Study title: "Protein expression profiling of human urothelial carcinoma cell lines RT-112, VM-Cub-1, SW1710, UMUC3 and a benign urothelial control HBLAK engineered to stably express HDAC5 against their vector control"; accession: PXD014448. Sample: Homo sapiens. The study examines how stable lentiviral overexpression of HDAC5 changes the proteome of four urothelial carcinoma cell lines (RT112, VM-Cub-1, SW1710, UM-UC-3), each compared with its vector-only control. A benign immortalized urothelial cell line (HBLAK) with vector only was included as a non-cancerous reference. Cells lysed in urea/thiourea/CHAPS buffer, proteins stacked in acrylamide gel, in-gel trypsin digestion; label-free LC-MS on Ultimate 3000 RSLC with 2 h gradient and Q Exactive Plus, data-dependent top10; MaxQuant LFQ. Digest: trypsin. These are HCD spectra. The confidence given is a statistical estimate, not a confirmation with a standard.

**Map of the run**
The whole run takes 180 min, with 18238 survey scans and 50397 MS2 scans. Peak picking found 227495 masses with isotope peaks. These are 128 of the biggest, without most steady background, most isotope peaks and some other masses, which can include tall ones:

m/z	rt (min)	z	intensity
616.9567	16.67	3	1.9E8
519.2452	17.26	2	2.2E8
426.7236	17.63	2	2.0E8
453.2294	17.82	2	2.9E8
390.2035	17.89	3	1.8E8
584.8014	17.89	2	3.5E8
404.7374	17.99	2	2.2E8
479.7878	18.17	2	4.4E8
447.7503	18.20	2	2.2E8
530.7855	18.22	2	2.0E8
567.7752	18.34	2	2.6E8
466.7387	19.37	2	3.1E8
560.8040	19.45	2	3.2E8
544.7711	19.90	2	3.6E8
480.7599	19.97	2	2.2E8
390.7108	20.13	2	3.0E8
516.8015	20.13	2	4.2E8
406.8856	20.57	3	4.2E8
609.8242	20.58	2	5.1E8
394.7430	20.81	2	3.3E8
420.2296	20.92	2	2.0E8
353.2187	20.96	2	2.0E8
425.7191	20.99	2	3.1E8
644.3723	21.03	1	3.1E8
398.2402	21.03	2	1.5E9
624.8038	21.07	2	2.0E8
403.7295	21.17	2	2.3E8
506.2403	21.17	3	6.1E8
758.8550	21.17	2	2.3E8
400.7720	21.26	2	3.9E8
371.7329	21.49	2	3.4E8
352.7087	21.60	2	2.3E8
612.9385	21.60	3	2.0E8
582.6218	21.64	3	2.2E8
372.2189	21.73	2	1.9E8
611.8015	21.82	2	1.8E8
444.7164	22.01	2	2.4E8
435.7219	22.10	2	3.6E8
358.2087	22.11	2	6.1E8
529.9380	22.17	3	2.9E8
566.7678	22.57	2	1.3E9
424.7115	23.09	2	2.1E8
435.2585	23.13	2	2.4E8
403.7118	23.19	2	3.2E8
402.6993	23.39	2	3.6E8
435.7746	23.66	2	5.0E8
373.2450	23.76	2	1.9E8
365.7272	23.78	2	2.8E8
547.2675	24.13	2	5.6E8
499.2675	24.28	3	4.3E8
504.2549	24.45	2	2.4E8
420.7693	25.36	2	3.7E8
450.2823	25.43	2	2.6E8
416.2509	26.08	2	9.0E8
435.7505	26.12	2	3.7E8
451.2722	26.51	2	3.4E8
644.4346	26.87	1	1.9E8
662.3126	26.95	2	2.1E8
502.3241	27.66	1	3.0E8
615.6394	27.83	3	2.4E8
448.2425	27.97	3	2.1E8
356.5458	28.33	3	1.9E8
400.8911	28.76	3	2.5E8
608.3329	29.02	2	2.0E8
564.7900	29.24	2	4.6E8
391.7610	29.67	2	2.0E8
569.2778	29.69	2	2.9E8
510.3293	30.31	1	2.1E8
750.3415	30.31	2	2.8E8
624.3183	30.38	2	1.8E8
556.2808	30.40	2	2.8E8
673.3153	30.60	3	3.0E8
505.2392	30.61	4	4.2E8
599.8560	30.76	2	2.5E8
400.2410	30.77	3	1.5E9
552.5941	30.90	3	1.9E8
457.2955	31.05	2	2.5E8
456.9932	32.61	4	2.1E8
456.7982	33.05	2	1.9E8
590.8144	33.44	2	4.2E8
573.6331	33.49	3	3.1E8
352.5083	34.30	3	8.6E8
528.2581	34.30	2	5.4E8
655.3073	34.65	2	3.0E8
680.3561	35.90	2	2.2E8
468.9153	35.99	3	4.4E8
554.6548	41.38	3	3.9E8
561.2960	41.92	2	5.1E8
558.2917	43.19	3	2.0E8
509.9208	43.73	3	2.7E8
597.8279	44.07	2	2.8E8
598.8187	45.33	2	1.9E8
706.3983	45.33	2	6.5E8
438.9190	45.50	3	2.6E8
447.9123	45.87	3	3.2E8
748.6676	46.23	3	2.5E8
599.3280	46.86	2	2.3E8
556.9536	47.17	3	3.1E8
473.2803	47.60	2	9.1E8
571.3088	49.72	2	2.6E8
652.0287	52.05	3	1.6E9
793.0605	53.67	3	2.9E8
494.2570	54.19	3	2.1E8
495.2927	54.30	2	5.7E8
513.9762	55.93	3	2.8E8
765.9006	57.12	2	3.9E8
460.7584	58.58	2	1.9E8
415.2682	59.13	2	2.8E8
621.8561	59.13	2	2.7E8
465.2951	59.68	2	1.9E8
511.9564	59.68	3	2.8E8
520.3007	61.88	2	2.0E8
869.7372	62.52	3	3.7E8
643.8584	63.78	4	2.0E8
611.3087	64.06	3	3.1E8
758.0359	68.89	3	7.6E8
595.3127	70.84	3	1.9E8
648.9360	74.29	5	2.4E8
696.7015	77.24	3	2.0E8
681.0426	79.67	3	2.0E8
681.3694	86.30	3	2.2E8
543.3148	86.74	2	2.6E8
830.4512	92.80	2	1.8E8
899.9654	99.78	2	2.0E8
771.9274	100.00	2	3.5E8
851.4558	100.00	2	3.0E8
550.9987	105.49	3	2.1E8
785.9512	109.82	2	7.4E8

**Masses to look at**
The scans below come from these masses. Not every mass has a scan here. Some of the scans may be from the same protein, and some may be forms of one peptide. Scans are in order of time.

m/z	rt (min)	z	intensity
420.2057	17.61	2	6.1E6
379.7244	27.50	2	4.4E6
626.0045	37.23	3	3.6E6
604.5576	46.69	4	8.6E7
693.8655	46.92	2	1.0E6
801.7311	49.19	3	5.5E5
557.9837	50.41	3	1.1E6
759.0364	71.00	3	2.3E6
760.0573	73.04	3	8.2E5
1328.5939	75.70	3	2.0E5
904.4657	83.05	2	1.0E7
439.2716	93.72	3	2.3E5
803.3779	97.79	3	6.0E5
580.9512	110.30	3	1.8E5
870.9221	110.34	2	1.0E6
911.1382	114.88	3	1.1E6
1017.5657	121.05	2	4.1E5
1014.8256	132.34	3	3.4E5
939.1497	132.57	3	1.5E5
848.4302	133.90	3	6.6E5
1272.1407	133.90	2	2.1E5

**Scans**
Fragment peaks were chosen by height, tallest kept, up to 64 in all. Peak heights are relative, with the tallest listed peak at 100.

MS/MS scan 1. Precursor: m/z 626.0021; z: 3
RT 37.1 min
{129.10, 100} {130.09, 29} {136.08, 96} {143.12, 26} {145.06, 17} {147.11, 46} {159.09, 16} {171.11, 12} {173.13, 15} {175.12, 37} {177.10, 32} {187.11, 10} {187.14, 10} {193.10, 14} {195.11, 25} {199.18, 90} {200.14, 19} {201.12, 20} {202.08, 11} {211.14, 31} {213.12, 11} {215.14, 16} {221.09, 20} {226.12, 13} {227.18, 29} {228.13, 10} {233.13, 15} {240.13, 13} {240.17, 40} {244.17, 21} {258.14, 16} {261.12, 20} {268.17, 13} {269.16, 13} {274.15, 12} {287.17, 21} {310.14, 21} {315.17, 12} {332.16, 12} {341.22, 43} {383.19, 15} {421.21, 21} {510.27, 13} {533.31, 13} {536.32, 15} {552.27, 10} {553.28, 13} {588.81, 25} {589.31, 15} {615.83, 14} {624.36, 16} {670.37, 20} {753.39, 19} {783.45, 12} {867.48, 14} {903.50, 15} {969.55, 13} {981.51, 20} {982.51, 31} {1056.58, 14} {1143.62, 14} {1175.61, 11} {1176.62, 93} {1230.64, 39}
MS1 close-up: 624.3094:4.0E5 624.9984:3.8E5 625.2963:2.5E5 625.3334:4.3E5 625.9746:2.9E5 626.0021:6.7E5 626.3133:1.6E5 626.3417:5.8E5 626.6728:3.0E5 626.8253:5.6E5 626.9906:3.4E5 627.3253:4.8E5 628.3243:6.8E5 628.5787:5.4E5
Interpretation: SGSGTPTKSRSVSGVLNGGK [speculative, 30%] or VASIQPGGFLTNIAGTSDK [speculative, 10%]
Different peptides fit this precursor.
Interpreted peaks (first sequence): y1-18 = 129.10, y1 = 147.11, y1-17 = 130.09, b2 = 145.06, y12-17 = 1143.62, y11-17 = 1056.58, y2-17 = 187.11

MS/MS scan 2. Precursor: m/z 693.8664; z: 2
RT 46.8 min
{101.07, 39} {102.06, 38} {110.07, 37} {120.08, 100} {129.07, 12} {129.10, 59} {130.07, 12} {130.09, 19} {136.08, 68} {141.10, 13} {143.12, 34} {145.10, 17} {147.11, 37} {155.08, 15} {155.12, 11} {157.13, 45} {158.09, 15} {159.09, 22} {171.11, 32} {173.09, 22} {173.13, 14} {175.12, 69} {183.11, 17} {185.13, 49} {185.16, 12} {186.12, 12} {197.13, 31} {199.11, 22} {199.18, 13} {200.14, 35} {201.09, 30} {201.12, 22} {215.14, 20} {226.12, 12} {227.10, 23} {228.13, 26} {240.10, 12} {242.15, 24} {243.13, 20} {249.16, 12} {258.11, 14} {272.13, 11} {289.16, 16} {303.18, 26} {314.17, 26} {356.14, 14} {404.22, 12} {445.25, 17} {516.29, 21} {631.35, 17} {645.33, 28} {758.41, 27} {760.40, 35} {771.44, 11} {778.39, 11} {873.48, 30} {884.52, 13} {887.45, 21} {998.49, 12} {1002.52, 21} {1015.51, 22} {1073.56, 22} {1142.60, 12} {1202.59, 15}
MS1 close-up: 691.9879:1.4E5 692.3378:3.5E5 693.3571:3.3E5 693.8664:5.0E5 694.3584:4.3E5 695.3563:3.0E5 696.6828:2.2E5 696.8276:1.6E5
Interpretation: IAEAEIENLTGAR [firm, 99%]
Interpreted peaks: y1 = 175.12, b2 = 185.13, a2 = 157.13, imm. E = 102.06, y7 = 760.40, y8 = 873.48, y3 = 303.18, b3 = 314.17, y10 = 1073.56, y9 = 1002.52, y6 = 631.35, y1-17 = 158.09, y11 = 1202.59, y4 = 404.22, internal-AEA = 272.13

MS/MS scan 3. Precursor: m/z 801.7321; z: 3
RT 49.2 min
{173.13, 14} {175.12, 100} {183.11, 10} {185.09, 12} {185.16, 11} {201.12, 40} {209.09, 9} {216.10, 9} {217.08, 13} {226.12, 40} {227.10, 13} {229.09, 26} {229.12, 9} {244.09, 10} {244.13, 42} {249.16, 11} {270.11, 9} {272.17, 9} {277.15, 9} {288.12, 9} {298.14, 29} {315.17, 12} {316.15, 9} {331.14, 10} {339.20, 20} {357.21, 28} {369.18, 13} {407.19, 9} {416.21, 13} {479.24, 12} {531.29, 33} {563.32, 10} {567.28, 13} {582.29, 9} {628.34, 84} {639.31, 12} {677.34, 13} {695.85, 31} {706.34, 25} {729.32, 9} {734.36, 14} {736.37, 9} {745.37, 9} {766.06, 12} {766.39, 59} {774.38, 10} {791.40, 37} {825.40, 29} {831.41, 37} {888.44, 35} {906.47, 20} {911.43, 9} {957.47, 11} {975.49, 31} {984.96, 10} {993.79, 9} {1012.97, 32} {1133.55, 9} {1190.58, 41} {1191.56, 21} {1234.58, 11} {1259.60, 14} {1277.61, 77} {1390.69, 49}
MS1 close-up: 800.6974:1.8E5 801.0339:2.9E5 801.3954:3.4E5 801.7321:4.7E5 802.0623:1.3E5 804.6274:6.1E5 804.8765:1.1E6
Interpretation: KVFDKYMTISGFQ(-nh3)IEETIDR [speculative, 35%]
Interpreted peaks: y1 = 175.12, y11 = 1277.61, y12 = 1390.69, y4-17^2 = 244.13, y10 = 1190.58, y12^2 = 695.85, y11-18 = 1259.60, y9^2 = 567.28, y11^2 = 639.31, y16^2 = 957.47, internal-DKY = 407.19, y9 = 1133.55

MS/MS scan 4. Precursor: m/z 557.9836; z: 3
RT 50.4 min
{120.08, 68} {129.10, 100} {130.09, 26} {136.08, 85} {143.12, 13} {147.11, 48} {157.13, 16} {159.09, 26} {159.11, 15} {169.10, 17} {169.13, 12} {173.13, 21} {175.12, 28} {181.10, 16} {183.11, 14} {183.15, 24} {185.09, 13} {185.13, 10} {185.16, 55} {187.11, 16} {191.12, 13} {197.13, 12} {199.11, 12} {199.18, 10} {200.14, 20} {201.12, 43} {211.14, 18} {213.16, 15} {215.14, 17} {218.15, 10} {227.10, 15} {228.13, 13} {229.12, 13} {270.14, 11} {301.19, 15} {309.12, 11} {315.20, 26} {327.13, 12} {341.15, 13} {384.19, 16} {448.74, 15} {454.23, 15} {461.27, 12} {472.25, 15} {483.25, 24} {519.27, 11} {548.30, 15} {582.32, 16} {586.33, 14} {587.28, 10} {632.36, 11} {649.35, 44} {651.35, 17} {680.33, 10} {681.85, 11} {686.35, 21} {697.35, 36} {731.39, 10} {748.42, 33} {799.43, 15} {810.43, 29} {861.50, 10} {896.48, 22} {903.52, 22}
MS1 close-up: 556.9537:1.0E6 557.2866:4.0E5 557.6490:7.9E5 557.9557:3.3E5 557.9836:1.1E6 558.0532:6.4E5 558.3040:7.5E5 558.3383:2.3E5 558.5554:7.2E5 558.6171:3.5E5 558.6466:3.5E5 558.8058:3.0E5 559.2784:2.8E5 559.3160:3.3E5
Interpretation: DLKPENILVTSGGTVK with an M+1 precursor [good, 90%]
Interpreted peaks: y1-18 = 129.10, y1 = 147.11, y7 = 649.35, a2 = 201.12, b6 = 697.35, y8 = 748.42, b7 = 810.43, y1-17 = 130.09, y6 = 548.30, b2 = 229.12, internal-PEN = 341.15, y5 = 461.27, y9 = 861.50, b6-17 = 680.33, y8-17 = 731.39
Apparently also in the isolation window: ETNLDSLPLVDTHSK (3+, m/z 556.95): y4 = 472.25, y5 = 587.28, y6 = 686.35, y7 = 799.43, y8 = 896.48

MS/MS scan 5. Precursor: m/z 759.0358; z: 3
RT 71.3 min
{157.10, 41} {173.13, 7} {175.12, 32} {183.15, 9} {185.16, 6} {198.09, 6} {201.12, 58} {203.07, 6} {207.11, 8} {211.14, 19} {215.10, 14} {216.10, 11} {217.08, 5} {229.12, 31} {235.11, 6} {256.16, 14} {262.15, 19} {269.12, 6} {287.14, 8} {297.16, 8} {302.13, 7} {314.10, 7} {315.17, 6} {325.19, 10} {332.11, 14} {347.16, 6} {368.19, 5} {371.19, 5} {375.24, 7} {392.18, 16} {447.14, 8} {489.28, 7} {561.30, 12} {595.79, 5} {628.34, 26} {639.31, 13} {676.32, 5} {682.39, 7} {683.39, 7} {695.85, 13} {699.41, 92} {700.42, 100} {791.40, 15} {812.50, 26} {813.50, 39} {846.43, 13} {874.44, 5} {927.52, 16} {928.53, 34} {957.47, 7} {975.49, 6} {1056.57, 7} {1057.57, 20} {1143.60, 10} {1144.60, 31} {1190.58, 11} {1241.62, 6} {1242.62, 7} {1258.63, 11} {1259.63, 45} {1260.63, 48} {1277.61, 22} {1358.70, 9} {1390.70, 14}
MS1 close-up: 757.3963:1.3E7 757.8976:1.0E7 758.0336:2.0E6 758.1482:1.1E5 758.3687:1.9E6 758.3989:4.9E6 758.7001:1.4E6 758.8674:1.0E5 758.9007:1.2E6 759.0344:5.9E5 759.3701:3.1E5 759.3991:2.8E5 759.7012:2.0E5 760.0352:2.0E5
Interpretation: VFDKYMTISGFQ(-nh3)IEETIDR [speculative, 30%]
Interpreted peaks: y1 = 175.12, y11 = 1277.61, y12 = 1390.70, y12^2 = 695.85, y11^2 = 639.31, y10 = 1190.58, y16^2 = 957.47, y10^2 = 595.79

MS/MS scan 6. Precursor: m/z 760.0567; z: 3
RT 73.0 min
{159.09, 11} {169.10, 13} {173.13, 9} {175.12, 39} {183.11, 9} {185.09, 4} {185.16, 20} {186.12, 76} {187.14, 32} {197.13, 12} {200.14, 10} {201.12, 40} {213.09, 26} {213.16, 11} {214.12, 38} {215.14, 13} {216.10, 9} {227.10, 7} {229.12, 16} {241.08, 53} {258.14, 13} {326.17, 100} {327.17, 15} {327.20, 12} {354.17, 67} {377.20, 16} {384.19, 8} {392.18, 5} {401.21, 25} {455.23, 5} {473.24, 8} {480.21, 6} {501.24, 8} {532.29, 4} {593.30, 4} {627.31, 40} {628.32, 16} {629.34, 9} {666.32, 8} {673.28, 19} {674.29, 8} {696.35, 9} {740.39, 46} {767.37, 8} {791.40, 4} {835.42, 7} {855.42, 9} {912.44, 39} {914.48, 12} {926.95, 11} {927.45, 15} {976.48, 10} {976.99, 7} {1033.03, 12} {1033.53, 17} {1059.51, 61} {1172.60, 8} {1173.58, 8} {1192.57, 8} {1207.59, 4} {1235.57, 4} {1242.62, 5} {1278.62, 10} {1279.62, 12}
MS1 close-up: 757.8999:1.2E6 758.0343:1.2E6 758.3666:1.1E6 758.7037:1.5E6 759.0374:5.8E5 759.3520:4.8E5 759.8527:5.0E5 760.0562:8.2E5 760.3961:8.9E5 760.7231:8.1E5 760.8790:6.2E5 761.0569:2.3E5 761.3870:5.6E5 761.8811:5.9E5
Interpretation: NVLVTLYERDEDNNLLTEK [tentative, 60%]
Interpreted peaks: a2 = 186.12, b2 = 214.12, y17^2 13C = 1033.53, y3 = 377.20, y15^2 13C = 927.45, y2-18 = 258.14, y17^2 = 1033.03, b3 = 327.20, y15^2 = 926.95, y16^2 = 976.48

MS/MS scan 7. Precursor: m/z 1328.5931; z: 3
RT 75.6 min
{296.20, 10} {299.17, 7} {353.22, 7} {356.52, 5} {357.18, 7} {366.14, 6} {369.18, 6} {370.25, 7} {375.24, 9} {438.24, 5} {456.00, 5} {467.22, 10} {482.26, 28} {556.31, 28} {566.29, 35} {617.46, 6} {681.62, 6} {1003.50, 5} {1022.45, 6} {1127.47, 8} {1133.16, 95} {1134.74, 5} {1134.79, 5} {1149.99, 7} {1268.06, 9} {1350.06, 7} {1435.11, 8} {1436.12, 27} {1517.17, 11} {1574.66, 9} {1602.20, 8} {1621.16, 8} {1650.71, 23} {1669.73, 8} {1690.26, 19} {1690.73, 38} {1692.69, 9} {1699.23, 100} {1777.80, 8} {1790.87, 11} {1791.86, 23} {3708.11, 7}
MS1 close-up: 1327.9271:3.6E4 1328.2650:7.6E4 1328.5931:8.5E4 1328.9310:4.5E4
Interpretation: AGLGEGVPPGNYGNYGYANSGYSAC(cam)EEENERLTESLR with an M+3 precursor [tentative, 60%]
Interpreted peaks: y30^2 = 1699.23, y30-17^2 = 1690.73, b7-18 = 566.29, y29^2 = 1650.71, y30-18^2 = 1690.26, b6-18 = 467.22, y3 = 375.24, y22^2 = 1268.06, y28^2 = 1602.20, y25^2 = 1435.11, internal-GLGE = 357.18, b4 = 299.17

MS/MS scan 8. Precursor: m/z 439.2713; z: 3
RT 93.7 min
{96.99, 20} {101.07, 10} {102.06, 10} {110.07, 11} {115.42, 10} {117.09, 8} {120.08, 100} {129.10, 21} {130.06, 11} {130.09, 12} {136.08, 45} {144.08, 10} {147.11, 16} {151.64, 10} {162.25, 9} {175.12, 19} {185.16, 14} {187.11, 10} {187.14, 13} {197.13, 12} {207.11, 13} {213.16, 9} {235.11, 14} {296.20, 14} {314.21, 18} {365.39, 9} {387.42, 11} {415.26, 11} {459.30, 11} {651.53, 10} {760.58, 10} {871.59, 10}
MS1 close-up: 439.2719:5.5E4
Interpretation: no confident match

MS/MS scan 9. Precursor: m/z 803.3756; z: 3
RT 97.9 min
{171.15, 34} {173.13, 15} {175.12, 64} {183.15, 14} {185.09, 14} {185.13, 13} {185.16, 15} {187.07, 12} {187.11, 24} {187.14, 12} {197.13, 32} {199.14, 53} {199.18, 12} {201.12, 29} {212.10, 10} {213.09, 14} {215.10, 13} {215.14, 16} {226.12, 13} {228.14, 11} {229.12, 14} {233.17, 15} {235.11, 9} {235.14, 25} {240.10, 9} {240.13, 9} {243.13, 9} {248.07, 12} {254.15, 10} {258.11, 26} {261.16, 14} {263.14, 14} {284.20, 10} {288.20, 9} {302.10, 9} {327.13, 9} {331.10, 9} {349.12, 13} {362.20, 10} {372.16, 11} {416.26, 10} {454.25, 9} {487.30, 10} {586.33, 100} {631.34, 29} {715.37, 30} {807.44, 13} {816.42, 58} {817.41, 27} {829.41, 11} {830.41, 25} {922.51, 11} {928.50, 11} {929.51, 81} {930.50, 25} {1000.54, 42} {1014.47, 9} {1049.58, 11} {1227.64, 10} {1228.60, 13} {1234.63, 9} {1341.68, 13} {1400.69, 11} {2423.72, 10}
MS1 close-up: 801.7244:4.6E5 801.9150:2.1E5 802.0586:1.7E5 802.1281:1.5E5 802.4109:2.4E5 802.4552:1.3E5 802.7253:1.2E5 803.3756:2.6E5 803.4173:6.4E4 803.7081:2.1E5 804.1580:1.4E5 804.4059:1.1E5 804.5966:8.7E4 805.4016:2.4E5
Interpretation: SC(cam)TYYFSVDADVALTEPNSLR [firm, 99%]
Interpreted peaks: y5 = 586.33, y8 = 929.51, y1 = 175.12, y7 = 816.42, y9 = 1000.54, y6 = 715.37, b3 = 349.12, b2 = 248.07, y13 = 1400.69, internal-VAL = 284.20, y2 = 288.20, b3-18 = 331.10, internal-DAD = 302.10

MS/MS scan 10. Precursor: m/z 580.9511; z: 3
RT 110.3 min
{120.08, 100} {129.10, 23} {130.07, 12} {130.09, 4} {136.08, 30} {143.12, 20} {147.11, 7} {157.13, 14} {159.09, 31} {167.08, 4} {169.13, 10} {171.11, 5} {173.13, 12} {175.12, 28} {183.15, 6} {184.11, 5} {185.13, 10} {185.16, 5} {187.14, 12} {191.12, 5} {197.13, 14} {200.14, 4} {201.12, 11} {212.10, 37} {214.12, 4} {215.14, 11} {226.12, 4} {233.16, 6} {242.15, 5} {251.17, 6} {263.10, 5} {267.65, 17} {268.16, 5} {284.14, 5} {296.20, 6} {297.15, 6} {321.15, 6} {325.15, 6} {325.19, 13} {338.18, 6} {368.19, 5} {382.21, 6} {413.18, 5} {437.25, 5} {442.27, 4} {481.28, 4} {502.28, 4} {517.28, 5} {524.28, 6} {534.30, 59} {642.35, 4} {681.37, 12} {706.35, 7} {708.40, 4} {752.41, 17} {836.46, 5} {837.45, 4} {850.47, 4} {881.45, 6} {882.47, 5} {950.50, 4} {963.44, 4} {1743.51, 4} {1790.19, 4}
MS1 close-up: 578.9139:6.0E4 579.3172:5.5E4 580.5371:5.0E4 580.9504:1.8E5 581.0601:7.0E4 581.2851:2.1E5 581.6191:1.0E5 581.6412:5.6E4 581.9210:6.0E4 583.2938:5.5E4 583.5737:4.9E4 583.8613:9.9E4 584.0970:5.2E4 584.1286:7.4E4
Interpretation: FDLNSPWEAFPVYR [firm, 99%]
Interpreted peaks: imm. F = 120.08, y4 = 534.30, imm. W = 159.09, imm. Y = 136.08, y1 = 175.12, y6 = 752.41, y4^2 = 267.65, internal-PV = 197.13, y5 = 681.37, internal-PV-28 = 169.13, y7 = 881.45, y2 = 338.18, y2-17 = 321.15, y6-17^2 = 368.19, y4-17 = 517.28, internal-PW = 284.14, y3 = 437.25, internal-PWE = 413.18, b2 = 263.10

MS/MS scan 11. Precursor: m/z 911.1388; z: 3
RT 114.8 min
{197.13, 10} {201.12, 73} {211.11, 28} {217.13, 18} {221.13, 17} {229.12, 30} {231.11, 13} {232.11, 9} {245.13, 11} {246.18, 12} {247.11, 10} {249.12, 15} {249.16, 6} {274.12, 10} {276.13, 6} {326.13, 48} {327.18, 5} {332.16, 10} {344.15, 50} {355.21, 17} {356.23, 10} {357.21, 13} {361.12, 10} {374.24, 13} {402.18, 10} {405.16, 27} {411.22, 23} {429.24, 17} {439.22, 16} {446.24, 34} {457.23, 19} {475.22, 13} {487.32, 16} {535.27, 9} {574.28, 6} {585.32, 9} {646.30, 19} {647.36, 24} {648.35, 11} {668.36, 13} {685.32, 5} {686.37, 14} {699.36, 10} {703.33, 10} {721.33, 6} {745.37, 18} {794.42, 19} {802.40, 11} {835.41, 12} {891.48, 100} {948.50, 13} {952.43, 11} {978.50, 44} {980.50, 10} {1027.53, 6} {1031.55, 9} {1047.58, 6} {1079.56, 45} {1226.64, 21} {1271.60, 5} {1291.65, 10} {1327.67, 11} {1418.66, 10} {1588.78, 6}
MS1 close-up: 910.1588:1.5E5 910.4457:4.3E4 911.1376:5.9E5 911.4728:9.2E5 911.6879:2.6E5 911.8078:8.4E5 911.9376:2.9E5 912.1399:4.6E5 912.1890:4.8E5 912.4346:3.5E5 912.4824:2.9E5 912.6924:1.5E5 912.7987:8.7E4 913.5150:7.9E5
Interpretation: EVDIYTVKVEDLTFTSPFC(cam)LQVK [firm, 99%]
Interpreted peaks: y7 = 891.48, a2 = 201.12, b3 = 344.15, b3-18 = 326.13, y9 = 1079.56, y8 = 978.50, y7^2 = 446.24, b2 = 229.12, b2-18 = 211.11, internal-PFC(cam) = 405.16, y5 = 647.36, y10 = 1226.64, y6 = 794.42, b4 = 457.23, internal-PFC(cam)LQ = 646.30, internal-PFC(cam)LQV = 745.37, internal-PF-28 = 217.13, internal-TF-28 = 221.13, a4 = 429.24, b4-18 = 439.22, y4 = 487.32, internal-TF = 249.12, y3-17 = 357.21, b8 = 948.50, internal-TF-18 = 231.11, y3 = 374.24, y2 = 246.18, internal-PF = 245.13, b7-18 = 802.40, y11 = 1327.67, b11 = 1291.65, internal-SPF = 332.16, b6-18 = 703.33, y3-18 = 356.23, internal-C(cam)L = 274.12, internal-C(cam)LQ = 402.18, b6 = 721.33, b9 = 1047.58

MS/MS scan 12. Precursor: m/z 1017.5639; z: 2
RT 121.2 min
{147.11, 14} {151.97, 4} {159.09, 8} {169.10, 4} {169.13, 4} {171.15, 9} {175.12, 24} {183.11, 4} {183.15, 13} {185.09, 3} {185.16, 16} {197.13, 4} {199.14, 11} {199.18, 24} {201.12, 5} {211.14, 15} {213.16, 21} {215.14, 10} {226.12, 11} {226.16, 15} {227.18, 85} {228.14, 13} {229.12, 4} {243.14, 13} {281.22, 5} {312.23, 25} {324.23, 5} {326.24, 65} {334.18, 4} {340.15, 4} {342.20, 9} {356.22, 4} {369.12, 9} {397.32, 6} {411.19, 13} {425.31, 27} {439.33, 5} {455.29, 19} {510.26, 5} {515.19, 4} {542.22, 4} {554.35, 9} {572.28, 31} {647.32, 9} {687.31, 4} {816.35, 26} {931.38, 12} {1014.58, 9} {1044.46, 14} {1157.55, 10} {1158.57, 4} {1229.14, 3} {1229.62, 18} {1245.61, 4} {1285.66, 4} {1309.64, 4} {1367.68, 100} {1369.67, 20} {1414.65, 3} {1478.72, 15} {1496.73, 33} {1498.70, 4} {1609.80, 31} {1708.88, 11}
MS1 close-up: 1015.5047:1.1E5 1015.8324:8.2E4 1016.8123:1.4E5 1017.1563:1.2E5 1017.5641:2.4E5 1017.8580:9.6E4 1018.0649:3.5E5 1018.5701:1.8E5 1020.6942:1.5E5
Interpretation: ILVVIEPLLIDEDYYAR [firm, 99%]
Interpreted peaks: y11 = 1367.68, b2 = 227.18, b3 = 326.24, y12 = 1496.73, y4 = 572.28, y13 = 1609.80, b4 = 425.31, y6 = 816.35, internal-LVV = 312.23, a2 = 199.18, y1 = 175.12, internal-LV = 213.16, internal-LLID = 455.29, internal-LV-28 = 185.16, y12-18 = 1478.72, internal-PL = 211.14, y8 = 1044.46, internal-IE = 243.14, internal-PL-28 = 183.15, y7 = 931.38, y14 = 1708.88, internal-VV = 199.14, internal-IE-28 = 215.14, y9 = 1157.55, internal-VIE = 342.20, internal-VV-28 = 171.15, a4 = 397.32, internal-PLL = 324.23, internal-ID-28 = 201.12, internal-ID = 229.12, y5 = 687.31

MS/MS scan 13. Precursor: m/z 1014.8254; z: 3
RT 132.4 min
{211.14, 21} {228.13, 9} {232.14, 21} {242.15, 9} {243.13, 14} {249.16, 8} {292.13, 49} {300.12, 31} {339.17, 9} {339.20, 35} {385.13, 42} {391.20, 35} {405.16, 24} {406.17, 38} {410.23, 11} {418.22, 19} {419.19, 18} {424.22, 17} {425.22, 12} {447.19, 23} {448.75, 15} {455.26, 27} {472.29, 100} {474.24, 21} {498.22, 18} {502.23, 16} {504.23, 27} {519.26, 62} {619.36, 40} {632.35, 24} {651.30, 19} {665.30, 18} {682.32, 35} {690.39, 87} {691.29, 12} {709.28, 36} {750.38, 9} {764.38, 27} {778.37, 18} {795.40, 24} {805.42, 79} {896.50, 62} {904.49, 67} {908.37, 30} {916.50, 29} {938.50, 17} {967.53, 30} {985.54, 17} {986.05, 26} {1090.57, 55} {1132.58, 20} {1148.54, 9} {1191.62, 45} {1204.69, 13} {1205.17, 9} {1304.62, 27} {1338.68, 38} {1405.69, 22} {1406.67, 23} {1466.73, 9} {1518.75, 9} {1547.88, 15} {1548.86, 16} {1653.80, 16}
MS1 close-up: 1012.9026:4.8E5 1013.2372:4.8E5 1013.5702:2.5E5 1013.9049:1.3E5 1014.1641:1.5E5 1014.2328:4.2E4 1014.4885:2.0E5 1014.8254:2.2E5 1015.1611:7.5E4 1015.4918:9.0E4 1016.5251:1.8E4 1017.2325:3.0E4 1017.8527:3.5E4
Interpretation: YQNLYIPSDFFDAQFTWVDAFPLSR with an M+2 precursor [good, 90%]
Interpreted peaks: y4 = 472.29, y6 = 690.39, y7 = 805.42, y8 = 904.49, b4 = 519.26, y9 = 1090.57, b2 = 292.13, y10 = 1191.62, y5 = 619.36, b3 = 406.17, y11 = 1338.68, internal-PSDFFD = 709.28, b5 = 682.32, internal-NLY = 391.20, internal-PSD = 300.12, y4-17 = 455.26, b6 = 795.40, internal-PSDF = 447.19, internal-IP = 211.14, b5-17 = 665.30, b6-17 = 778.37, b4-17 = 502.23, y12 = 1466.73, y4-17^2 = 228.13

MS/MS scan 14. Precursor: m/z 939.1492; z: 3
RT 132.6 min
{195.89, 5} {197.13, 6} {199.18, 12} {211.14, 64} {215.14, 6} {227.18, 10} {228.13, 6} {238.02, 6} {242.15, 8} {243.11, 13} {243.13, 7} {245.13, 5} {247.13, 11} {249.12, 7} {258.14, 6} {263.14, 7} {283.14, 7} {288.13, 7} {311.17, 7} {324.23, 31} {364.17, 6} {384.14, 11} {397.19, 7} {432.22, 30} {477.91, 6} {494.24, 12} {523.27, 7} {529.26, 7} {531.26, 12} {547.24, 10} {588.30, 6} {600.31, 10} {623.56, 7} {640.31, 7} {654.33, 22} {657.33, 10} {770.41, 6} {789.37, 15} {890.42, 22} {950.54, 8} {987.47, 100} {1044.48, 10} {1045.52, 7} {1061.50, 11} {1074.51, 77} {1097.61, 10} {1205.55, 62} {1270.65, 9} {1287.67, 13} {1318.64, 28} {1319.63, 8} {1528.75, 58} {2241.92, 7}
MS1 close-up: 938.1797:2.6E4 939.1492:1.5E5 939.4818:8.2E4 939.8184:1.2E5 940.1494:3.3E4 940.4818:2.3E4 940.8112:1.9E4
Interpretation: EFGAGPLFNQILPLLMSPTLEDQER [good, 90%]
Interpreted peaks: y8 = 987.47, y9 = 1074.51, internal-PL = 211.14, y10 = 1205.55, y13 = 1528.75, internal-ILP = 324.23, y3 = 432.22, y11 = 1318.64, b7-18 = 654.33, y7 = 890.42, y6 = 789.37, b12 = 1287.67, internal-NQ = 243.11, y8^2 = 494.24, internal-IL-28 = 199.18, b10 = 1061.50, internal-IL = 227.18, b10-17 = 1044.48, y4 = 547.24, internal-PLFNQ = 600.31, b12-17 = 1270.65, internal-QI = 242.15, a2 = 249.12, internal-GAGP = 283.14, internal-LE = 243.13, internal-TL = 215.14, internal-TL-18 = 197.13, internal-LM = 245.13

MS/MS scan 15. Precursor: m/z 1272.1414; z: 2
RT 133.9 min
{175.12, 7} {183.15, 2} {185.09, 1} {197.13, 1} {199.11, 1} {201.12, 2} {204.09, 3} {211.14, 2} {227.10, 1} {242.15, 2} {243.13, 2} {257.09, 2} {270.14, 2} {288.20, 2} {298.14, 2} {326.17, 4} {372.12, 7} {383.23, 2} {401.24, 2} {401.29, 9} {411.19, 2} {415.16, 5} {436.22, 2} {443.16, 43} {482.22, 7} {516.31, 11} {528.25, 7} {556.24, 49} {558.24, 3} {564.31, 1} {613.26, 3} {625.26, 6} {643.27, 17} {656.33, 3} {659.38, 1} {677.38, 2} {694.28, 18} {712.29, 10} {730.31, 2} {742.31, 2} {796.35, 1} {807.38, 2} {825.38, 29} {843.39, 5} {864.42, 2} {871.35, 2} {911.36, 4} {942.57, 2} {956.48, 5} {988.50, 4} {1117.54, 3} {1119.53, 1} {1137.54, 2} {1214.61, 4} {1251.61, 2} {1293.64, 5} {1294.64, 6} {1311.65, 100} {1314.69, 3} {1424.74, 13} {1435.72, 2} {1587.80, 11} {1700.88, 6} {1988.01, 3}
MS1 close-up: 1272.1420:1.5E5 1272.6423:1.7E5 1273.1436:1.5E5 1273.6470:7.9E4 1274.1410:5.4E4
Interpretation: C(pyrocam)LDAISSLLYLPPEQQTDDLLR [fair, 75%]
Interpreted peaks: y11 = 1311.65, b5 = 556.24, b4 = 443.16, b8-18 = 825.38, b6 = 643.27, y12 = 1424.74, y13 = 1587.80, y4 = 516.31, b7-18 = 712.29, y3 = 401.29, y1 = 175.12, a5 = 528.25, b3 = 372.12, b6-18 = 625.26, y11-17 = 1294.64, y14 = 1700.88, b9 = 956.48, a4 = 415.16, y11-18 = 1293.64, b8 = 843.39, y8 = 988.50, y9 = 1117.54, y11^2 = 656.33, y17 = 1988.01, b7 = 730.31, internal-IS = 201.12, internal-ISSL = 401.24, internal-LP-28 = 183.15, internal-LP = 211.14, y2 = 288.20, b2 = 257.09, internal-PE = 227.10, b10 = 1119.53, internal-PE-28 = 199.11

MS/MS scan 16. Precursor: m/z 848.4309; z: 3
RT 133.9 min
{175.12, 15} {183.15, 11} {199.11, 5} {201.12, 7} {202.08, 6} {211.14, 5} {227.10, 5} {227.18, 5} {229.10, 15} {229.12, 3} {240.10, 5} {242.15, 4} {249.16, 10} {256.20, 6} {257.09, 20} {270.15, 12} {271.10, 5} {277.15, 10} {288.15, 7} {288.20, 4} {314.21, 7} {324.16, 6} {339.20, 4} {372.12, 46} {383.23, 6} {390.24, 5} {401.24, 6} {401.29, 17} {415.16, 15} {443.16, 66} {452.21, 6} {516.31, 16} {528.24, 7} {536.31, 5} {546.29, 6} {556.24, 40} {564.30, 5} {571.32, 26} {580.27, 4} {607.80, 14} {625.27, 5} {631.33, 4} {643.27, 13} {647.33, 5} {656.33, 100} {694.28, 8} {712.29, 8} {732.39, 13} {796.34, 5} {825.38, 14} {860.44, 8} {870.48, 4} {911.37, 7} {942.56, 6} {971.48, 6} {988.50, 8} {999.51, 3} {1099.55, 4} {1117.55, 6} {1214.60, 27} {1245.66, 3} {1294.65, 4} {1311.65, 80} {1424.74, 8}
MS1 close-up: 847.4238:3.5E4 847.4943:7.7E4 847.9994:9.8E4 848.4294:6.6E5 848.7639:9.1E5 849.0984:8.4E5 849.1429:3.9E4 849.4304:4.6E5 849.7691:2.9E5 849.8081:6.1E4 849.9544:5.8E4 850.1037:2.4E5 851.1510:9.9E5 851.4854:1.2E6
Interpretation: C(pyrocam)LDAISSLLYLPPEQQTDDLLR [fair, 75%]
Interpreted peaks: y11^2 = 656.33, y11 = 1311.65, b4 = 443.16, b3 = 372.12, b5 = 556.24, y10 = 1214.60, b2 = 257.09, y3 = 401.29, y4 = 516.31, a4 = 415.16, a2 = 229.10, y1 = 175.12, y10^2 = 607.80, b8-18 = 825.38, b6 = 643.27, y6 = 732.39, internal-ISS-18 = 270.15, internal-LP-28 = 183.15, internal-LY-28 = 249.16, internal-LY = 277.15, b7-18 = 712.29, y8 = 988.50, y7 = 860.44, y12 = 1424.74, internal-SLL = 314.21, internal-IS = 201.12, internal-ISS = 288.15, internal-ISSL = 401.24, y9 = 1117.55, internal-PPE = 324.16, internal-PPEQ = 452.21, y8-17 = 971.48, internal-PE = 227.10, internal-LP = 211.14, internal-LLY = 390.24, internal-LL = 227.18, b6-18 = 625.27, internal-PE-28 = 199.11, y11-18^2 = 647.33, internal-PPEQQ = 580.27, y2 = 288.20, internal-LD = 229.12

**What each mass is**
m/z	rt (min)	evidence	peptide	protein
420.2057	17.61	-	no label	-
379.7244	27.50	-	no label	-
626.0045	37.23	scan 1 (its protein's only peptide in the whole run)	SGSGTPTKSRSVSGVLNGGK (only a guess)	FGF13, if the peptide is right (rests on one peptide)
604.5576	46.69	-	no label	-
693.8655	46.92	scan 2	IAEAEIENLTGAR	OTUD6B
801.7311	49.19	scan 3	KVFDKYMTISGFQ(-nh3)IEETIDR (only a guess)	ANXA5, if the peptide is right
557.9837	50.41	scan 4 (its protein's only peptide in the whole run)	DLKPENILVTSGGTVK with an M+1 precursor	CDK4 (rests on one peptide)
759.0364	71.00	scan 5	VFDKYMTISGFQ(-nh3)IEETIDR (only a guess)	ANXA5, if the peptide is right
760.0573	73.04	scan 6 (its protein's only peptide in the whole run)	NVLVTLYERDEDNNLLTEK (uncertain)	SPARC, if the peptide is right (rests on one peptide)
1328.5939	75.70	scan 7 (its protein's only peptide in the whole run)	AGLGEGVPPGNYGNYGYANSGYSAC(cam)EEENERLTESLR with an M+3 precursor (uncertain)	BET1, if the peptide is right (rests on one peptide)
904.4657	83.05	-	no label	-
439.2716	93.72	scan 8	no label	-
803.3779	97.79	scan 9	SC(cam)TYYFSVDADVALTEPNSLR	PLOD1
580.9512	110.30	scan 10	FDLNSPWEAFPVYR	NDUFS3
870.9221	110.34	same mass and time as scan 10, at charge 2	FDLNSPWEAFPVYR	NDUFS3
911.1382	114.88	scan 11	EVDIYTVKVEDLTFTSPFC(cam)LQVK	PRMT1
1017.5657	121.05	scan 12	ILVVIEPLLIDEDYYAR	SF3B1
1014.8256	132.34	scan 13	YQNLYIPSDFFDAQFTWVDAFPLSR with an M+2 precursor	CCAR1
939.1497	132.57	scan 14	EFGAGPLFNQILPLLMSPTLEDQER	SF3B1
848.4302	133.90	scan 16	C(pyrocam)LDAISSLLYLPPEQQTDDLLR (uncertain)	PSMD5, if the peptide is right
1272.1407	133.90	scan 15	C(pyrocam)LDAISSLLYLPPEQQTDDLLR (uncertain)	PSMD5, if the peptide is right

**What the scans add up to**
- Scans 12 and 14: 2 peptides of Splicing factor 3B subunit 1 (SF3B1, O75533). These scans cover residues 525-549 and 574-590 of its 1304 residues.